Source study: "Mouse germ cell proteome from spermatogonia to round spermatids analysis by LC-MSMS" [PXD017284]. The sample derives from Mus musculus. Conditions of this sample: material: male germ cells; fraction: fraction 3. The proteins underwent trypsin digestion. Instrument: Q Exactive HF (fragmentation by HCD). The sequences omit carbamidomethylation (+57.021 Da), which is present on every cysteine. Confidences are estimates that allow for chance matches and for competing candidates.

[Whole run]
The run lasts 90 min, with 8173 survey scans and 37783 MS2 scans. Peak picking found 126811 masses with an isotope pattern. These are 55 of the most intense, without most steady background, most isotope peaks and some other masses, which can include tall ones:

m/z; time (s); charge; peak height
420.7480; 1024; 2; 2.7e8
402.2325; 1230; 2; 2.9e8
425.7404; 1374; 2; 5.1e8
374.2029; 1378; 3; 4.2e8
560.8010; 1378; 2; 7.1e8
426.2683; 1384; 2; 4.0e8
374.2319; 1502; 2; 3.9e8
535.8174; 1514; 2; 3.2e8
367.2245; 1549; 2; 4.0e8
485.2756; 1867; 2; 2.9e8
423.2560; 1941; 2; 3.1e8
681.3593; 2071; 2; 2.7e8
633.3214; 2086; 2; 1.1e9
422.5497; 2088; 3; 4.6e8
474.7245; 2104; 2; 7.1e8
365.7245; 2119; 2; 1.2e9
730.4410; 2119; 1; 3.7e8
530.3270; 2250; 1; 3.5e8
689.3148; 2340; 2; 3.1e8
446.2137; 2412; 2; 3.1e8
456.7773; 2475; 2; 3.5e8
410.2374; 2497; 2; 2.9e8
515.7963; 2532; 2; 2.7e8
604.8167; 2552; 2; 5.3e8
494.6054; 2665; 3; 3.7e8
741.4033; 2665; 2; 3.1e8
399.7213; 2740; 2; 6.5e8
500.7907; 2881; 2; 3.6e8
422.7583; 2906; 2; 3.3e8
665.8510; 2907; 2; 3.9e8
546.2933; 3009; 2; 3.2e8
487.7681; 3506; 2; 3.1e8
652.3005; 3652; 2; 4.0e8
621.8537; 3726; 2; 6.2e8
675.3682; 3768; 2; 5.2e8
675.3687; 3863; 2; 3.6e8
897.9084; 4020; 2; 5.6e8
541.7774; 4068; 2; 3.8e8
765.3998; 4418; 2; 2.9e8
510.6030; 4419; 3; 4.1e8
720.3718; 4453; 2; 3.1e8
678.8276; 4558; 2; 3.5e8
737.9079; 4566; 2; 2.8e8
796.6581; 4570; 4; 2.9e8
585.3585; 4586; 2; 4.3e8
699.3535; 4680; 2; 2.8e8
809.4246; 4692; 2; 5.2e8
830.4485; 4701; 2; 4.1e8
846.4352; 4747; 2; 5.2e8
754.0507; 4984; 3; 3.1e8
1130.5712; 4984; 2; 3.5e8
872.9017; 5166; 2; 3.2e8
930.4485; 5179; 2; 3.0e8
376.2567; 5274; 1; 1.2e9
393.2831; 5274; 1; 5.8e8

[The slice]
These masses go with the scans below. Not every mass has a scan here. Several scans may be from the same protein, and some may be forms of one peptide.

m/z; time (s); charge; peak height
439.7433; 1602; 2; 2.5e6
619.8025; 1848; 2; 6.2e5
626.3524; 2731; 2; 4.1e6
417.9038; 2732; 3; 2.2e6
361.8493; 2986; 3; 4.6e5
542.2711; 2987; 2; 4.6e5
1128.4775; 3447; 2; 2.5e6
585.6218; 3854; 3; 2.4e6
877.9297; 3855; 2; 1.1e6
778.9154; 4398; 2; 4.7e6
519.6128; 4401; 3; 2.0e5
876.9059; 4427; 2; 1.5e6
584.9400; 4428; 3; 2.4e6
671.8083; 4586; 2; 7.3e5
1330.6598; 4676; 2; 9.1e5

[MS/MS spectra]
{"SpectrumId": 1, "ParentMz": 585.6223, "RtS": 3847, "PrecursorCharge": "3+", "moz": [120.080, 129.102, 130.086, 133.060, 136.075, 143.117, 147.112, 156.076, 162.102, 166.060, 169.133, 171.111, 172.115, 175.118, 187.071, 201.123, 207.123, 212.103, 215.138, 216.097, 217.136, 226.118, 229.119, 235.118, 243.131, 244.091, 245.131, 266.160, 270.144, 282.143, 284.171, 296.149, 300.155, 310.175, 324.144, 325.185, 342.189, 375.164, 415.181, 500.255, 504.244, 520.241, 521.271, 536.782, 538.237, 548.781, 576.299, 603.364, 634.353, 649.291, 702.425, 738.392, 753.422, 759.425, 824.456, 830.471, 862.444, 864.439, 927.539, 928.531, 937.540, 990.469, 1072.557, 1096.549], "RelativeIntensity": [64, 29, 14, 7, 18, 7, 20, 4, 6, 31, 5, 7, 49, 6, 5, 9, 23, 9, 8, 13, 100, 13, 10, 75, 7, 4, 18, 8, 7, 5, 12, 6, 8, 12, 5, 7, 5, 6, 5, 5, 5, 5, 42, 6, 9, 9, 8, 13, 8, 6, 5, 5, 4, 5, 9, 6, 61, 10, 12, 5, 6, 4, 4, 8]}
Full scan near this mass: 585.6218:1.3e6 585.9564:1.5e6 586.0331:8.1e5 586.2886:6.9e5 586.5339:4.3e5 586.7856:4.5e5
Proposed sequence: MLEGLDPHPMLPNYK (99%)
Fragment ions: y1-H2O (129.102), y1-NH3 (130.086), Imm-Y (136.075), y1 (147.112), a2 (217.136), b2 (245.131), internal-LEG-H2O (282.143), internal-LEG (300.155), y2 (310.175), internal-LPN (325.185), internal-PNY (375.164), internal-EGLD (415.181), y8²⁺ (500.255), y4-NH3 (504.244), y4 (521.271), y9²⁺ (548.781), y5 (634.353), y7 (862.444), b9 (990.469), y9 (1096.549)

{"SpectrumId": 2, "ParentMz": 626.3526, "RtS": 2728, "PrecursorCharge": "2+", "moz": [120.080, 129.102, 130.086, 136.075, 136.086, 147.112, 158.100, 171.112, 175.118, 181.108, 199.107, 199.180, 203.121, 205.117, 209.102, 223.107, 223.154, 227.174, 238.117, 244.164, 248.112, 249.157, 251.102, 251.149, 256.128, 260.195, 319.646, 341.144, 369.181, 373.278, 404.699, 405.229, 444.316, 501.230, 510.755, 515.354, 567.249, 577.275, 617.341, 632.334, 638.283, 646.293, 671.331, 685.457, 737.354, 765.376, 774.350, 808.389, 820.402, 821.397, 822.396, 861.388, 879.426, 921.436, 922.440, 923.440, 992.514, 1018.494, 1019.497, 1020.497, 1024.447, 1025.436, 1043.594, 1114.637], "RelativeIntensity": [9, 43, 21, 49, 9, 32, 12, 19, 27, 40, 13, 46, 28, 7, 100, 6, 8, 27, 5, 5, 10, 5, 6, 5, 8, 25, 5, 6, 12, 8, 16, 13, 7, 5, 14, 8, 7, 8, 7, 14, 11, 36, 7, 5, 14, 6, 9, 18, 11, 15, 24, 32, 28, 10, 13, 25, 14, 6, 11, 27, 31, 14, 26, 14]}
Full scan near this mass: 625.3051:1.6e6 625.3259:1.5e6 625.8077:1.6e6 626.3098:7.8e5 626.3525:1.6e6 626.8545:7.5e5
Proposed sequence: HATQEAVAALLK (99%)
Fragment ions: y1-H2O (129.102), y1-NH3 (130.086), y1 (147.112), a2 (181.108), b2 (209.102), y2 (260.195), b6²⁺ (319.646), b7²⁺ (369.181), y3 (373.278), b8²⁺ (404.699), y4 (444.316), y5 (515.354), b5 (567.249), precursor-H2O²⁺ (617.341), b6 (638.283), y7 (685.457), b7 (737.354), b8 (808.389), b9 (879.426), b10 (992.514), y10 (1043.594), y11 (1114.637)

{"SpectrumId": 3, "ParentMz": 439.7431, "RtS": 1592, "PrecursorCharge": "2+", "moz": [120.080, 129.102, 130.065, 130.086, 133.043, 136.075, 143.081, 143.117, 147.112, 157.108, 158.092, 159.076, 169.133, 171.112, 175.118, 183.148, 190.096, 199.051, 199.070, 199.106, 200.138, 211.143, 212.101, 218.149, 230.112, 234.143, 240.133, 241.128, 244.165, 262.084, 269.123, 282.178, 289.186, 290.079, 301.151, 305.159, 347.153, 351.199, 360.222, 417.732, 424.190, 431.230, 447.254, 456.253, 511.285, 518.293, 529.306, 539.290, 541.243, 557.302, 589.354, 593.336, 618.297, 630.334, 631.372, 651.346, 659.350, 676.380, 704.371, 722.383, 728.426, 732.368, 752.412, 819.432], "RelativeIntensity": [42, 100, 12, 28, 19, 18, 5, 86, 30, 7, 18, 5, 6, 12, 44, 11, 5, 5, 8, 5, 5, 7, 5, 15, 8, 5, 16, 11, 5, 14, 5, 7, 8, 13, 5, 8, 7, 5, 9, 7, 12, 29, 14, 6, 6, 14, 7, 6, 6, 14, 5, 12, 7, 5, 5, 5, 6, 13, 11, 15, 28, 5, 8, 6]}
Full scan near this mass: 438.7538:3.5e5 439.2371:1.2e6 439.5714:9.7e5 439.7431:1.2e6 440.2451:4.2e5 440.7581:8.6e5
Proposed sequence: REGLTFR (99%)
Fragment ions: Imm-F (120.080), y1-H2O (157.108), y1-NH3 (158.092), y1 (175.118), b2-NH3 (269.123), y2-NH3 (305.159), precursor-NH3²⁺ (431.230), b4 (456.253), a5 (529.306), b5-H2O (539.290), b5 (557.302), y5 (593.336), a6 (676.380), b6 (704.371), y6 (722.383)
Probable co-eluting peptide: GLCEKPLASAAAK/3 at m/z 439.24, with y1 (147.112), b2 (171.112), y2 (218.149), y3 (289.186), y4 (360.222), y5 (447.254), y6 (518.293), y7 (631.372), y8 (728.426)

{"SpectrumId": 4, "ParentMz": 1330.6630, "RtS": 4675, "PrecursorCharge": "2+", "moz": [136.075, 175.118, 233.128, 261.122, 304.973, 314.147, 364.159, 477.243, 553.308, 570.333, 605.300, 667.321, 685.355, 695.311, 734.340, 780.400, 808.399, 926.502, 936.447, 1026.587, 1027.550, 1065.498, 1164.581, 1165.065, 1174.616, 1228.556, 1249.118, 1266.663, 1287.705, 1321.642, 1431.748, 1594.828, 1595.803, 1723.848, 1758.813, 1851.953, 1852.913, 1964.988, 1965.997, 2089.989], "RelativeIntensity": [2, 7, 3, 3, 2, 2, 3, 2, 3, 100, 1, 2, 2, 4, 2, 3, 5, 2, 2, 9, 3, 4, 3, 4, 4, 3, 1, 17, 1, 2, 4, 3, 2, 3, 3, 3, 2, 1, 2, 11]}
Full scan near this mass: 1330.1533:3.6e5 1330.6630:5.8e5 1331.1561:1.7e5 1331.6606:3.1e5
Proposed sequence: YPAPEHLQEYGSIFTGALDPGLQR via the M+1 peak (90%)
Fragment ions: Imm-Y (136.075), y1 (175.118), a2 (233.128), b2 (261.122), b3-H2O (314.147), internal-PEH (364.159), internal-PEHL (477.243), y5-NH3 (553.308), y5 (570.333), internal-PEHLQ (605.300), a6 (667.321), y6 (685.355), b6 (695.311), b13-H2O²⁺ (734.340), a7 (780.400), b7 (808.399), y9 (926.502), b8 (936.447), y10 (1027.550), b9 (1065.498), y21²⁺ (1164.581), y11 (1174.616), b10 (1228.556), y12 (1287.705), precursor-NH3²⁺ (1321.642), y14 (1431.748), y15 (1594.828), y16 (1723.848), y18 (1964.988), y18 isotope (1965.997), b19 (2089.989)

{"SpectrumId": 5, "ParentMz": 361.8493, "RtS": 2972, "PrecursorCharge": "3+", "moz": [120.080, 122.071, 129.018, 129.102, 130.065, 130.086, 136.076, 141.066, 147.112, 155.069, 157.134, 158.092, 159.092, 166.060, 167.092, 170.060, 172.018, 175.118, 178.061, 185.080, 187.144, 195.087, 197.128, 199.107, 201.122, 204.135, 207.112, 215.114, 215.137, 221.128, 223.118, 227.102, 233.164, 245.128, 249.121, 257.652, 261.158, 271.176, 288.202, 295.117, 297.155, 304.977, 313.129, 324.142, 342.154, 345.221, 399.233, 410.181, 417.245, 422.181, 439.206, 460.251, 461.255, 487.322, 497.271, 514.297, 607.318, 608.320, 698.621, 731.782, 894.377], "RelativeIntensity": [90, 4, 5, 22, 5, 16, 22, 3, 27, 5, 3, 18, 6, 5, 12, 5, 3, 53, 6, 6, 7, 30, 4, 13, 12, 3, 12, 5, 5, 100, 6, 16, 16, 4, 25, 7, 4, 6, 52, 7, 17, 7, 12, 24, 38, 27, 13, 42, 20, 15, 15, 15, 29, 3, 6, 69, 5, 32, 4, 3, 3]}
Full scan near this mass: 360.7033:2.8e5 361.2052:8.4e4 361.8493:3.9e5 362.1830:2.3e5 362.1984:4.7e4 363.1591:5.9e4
Proposed sequence: GHFPMPELR (99%)
Fragment ions: Imm-F (120.080), y1-NH3 (158.092), a2 (167.092), y1 (175.118), b2 (195.087), internal-PE-CO (199.107), internal-PE (227.102), internal-FP (245.128), y4²⁺ (257.652), y2-NH3 (271.176), y2 (288.202), y7³⁺ (297.155), b3-H2O (324.142), b3 (342.154), y3-H2O (399.233), y3 (417.245), b4 (439.206), y4-NH3 (497.271), y4 (514.297)

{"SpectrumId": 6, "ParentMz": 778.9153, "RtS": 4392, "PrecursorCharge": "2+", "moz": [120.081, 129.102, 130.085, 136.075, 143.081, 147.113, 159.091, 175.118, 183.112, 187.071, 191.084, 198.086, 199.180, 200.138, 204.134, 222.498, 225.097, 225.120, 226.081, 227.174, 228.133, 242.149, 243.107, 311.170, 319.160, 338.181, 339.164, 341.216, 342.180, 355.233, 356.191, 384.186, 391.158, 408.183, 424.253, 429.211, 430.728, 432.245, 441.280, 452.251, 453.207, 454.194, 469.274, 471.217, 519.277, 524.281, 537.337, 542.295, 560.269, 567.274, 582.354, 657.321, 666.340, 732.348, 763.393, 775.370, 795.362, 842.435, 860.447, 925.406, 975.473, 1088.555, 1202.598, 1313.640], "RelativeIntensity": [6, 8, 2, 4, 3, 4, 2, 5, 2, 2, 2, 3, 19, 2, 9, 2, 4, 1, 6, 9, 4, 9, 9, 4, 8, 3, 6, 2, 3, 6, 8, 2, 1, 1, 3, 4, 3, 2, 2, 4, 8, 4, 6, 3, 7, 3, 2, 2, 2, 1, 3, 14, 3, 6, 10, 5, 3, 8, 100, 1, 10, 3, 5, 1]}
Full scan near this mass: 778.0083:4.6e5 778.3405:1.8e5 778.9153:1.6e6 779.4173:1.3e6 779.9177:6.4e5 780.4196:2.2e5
Proposed sequence: ILQNLDPPFSIDGK (99%)
Fragment ions: Imm-F (120.081), y1-H2O (129.102), y1-NH3 (130.085), y1 (147.113), a2 (199.180), internal-NL-CO (200.138), y2 (204.134), b2 (227.174), internal-NL (228.133), internal-LQ (242.149), internal-QN (243.107), y3 (319.160), internal-PPF (342.180), b3 (355.233), internal-LQN (356.191), internal-PPFS (429.211), y8²⁺ (430.728), y4 (432.245), a4 (441.280), b4-NH3 (452.251), b4 (469.274), internal-QNLD (471.217), y5 (519.277), internal-PPFSI (542.295), internal-PFSID (560.269), b5 (582.354), y12-NH3²⁺ (657.321), y6 (666.340), y7 (763.393), y8-H2O (842.435), y8 (860.447), y9 (975.473), y10 (1088.555), y11 (1202.598), y12-NH3 (1313.640)

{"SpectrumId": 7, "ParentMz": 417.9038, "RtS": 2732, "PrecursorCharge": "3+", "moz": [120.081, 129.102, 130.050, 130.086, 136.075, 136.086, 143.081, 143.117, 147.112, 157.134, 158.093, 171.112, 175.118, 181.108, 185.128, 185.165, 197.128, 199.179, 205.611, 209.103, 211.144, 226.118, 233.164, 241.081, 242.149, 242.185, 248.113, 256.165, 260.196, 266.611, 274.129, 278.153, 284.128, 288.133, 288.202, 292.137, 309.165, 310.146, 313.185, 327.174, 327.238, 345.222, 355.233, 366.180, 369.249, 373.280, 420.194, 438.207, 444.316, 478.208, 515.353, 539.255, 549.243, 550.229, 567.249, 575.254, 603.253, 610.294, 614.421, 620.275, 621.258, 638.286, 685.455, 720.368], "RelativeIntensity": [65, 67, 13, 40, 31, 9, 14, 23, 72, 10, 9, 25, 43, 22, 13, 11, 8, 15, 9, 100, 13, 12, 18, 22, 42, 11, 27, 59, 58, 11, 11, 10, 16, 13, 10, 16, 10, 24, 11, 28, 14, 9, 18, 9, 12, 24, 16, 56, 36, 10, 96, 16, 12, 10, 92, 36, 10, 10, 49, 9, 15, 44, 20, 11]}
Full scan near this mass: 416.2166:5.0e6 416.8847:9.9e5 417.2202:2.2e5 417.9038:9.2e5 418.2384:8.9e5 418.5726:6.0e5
Same neutral mass as scan 2, at another charge and at about the same time. The peaks in common include that scan's b5, b6, y1, y2, y3, y4, y5 and y7.
Proposed sequence: HATQEAVAALLK (99%)
Fragment ions: y1-H2O (129.102), y1-NH3 (130.086), internal-AA (143.081), internal-AV-CO (143.117), y1 (147.112), internal-AL-CO (157.134), internal-AV (171.112), a2 (181.108), internal-AL (185.128), b2 (209.103), internal-AVA (242.149), y2-H2O (242.185), internal-AAL (256.165), y2 (260.196), b5²⁺ (284.128), b3-H2O (292.137), b3 (310.146), internal-AVAA (313.185), internal-VAAL (355.233), internal-AALL (369.249), y3 (373.280), b4-H2O (420.194), b4 (438.207), y4 (444.316), y5 (515.353), a5 (539.255), b5-H2O (549.243), b5-NH3 (550.229), b5 (567.249), a6 (610.294), y6 (614.421), b6-H2O (620.275), b6-NH3 (621.258), b6 (638.286), y7 (685.455)

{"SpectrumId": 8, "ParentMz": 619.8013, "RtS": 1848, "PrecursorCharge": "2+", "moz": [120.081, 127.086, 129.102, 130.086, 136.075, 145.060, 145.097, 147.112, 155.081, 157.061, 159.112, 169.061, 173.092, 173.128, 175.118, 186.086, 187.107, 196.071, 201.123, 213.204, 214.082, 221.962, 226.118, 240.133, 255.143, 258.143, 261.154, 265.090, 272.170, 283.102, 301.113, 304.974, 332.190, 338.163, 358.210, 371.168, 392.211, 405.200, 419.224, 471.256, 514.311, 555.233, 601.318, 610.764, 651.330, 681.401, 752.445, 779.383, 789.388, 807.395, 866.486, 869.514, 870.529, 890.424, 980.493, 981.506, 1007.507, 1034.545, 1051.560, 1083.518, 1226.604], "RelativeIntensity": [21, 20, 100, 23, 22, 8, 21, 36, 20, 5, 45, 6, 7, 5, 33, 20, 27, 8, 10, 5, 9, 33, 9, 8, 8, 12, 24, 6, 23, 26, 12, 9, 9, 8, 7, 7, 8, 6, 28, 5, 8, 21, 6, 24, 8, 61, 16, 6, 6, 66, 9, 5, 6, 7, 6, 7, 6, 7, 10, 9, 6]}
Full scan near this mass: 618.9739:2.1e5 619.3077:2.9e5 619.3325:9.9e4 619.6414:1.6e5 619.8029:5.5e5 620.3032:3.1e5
Proposed sequence: GSSSLGMTVSANK (99%)
Fragment ions: y1-H2O (129.102), y1-NH3 (130.086), b2 (145.060), y1 (147.112), b3-H2O (214.082), internal-SLG-H2O (240.133), internal-SLG (258.143), y2 (261.154), b4-H2O (301.113), y3 (332.190), y4 (419.224), y6-H2O (601.318), y8-H2O (789.388), y8 (807.395), y10 (1007.507)

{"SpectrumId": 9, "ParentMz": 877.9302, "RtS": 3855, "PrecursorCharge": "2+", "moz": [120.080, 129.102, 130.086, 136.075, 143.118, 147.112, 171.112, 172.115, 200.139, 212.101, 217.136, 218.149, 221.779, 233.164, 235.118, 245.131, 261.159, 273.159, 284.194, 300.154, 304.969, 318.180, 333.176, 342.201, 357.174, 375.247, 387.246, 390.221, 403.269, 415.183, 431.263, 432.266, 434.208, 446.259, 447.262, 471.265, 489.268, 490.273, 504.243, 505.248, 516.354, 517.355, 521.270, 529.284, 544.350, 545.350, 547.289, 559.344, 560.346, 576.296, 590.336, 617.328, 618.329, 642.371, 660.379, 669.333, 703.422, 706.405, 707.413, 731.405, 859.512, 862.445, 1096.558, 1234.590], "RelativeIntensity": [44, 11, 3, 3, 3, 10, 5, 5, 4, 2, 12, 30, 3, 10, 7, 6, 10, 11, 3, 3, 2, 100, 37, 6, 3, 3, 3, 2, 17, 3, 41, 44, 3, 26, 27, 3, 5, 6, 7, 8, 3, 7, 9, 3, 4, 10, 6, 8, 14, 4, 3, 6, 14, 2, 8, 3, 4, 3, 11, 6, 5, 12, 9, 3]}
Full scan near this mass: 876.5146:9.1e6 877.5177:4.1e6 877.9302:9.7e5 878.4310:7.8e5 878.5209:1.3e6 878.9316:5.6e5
Same neutral mass as scan 1, at another charge and at about the same time. The peaks in common include that scan's b2, y1, y4, y7 and y9.
Proposed sequence: MLEGLDPHPMLPNYK (90%)
Fragment ions: y1-H2O (129.102), y1-NH3 (130.086), Imm-Y (136.075), y1 (147.112), a2 (217.136), b2 (245.131), y4-NH3 (504.243), y4 (521.270), y5-NH3 (617.328), y7 (862.445), y9 (1096.558), b11 (1234.590)

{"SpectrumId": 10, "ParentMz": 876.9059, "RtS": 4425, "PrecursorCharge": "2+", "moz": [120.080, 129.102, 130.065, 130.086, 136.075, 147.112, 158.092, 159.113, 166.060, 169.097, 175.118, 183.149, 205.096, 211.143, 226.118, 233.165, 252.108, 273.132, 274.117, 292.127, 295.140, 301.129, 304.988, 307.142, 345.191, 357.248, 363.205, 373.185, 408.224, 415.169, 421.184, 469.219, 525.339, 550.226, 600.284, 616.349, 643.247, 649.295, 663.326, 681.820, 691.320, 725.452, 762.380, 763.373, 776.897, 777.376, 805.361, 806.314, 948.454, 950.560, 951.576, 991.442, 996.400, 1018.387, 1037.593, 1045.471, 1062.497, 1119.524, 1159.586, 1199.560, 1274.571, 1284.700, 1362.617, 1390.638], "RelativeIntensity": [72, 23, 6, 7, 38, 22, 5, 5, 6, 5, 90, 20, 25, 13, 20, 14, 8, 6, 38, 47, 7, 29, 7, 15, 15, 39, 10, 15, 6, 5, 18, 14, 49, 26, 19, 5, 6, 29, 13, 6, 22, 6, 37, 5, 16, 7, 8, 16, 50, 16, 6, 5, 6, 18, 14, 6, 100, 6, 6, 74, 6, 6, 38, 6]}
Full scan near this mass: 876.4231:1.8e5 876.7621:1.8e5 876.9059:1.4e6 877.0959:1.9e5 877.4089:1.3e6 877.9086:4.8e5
Proposed sequence: FGSVYHNWLVEMDR (99%)
Fragment ions: Imm-F (120.080), Imm-Y (136.075), y1-NH3 (158.092), y1 (175.118), b2 (205.096), internal-HN (252.108), internal-YH-CO (273.132), b3-H2O (274.117), b3 (292.127), internal-YH (301.129), b4-H2O (373.185), internal-YHN (415.169), y3 (421.184), y4 (550.226), y9²⁺ (600.284), y5 (649.295), a6 (663.326), y10²⁺ (681.820), b6 (691.320), y6 (762.380), b7 (805.361), y7 (948.454), b8 (991.442), y8-NH3 (1045.471), y8 (1062.497), y9 (1199.560), y10 (1362.617)

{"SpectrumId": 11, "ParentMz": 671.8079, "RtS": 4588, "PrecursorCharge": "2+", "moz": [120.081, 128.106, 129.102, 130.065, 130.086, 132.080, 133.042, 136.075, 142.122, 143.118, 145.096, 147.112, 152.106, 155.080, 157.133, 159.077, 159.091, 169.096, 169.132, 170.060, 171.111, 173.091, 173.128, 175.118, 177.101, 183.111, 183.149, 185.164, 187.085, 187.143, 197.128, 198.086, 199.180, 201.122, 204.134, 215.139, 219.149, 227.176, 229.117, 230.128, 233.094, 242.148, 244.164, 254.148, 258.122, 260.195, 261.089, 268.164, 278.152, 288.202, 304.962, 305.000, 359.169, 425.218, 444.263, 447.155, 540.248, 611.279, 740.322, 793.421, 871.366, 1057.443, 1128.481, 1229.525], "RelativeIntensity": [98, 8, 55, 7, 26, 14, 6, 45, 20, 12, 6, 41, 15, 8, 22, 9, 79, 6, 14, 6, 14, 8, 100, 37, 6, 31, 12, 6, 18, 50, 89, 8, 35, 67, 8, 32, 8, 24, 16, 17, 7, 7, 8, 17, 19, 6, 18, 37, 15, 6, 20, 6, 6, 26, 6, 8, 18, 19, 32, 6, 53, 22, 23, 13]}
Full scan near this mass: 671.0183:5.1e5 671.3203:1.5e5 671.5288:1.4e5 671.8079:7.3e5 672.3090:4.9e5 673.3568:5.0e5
Proposed sequence: LTAWMEADFMK (99%)
Fragment ions: Imm-F (120.081), y1-H2O (129.102), y1-NH3 (130.086), internal-TA-CO (145.096), y1 (147.112), internal-TA-H2O (155.080), Imm-W (159.091), internal-TA (173.091), a2 (187.143), b2-H2O (197.128), b2 (215.139), internal-AW-CO (230.128), internal-ME-CO (233.094), internal-AW (258.122), internal-ME (261.089), b3-H2O (268.164), y2 (278.152), internal-TAW (359.169), y3 (425.218), internal-MEAD (447.155), y4 (540.248), y5 (611.279), y6 (740.322), y7 (871.366), y8 (1057.443), y9 (1128.481), y10 (1229.525)

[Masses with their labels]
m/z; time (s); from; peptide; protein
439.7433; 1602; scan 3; REGLTFR; Rbm6
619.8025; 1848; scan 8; GSSSLGMTVSANK; Mpdz
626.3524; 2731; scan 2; HATQEAVAALLK; Mpdz
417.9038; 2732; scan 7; HATQEAVAALLK; Mpdz
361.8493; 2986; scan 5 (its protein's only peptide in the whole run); GHFPMPELR; Itga1 (rests on one peptide)
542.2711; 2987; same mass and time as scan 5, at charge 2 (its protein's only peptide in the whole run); GHFPMPELR; Itga1 (rests on one peptide)
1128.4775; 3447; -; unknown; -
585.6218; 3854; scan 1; MLEGLDPHPMLPNYK; Top2b
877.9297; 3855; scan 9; MLEGLDPHPMLPNYK; Top2b
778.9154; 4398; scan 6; ILQNLDPPFSIDGK; Rbm6
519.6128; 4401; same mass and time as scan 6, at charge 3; ILQNLDPPFSIDGK; Rbm6
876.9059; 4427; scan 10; FGSVYHNWLVEMDR; Xlr5c
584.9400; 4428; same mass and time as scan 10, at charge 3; FGSVYHNWLVEMDR; Xlr5c
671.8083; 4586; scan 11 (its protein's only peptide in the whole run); LTAWMEADFMK; Serpinb9 (rests on one peptide)
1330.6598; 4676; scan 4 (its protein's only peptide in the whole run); YPAPEHLQEYGSIFTGALDPGLQR via the M+1 peak; Washc1 (rests on one peptide)

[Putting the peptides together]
- Scans 2, 7 and 8: 2 peptides of Multiple PDZ domain protein (Mpdz, Q8VBX6). These scans cover residues 1002-1014 and 1767-1778 of its 2055 residues.
- Scans 3 and 6: 2 peptides of RNA binding motif protein 6 (Rbm6, S4R1W5). These scans cover residues 628-634 and 715-728 of its 1118 residues.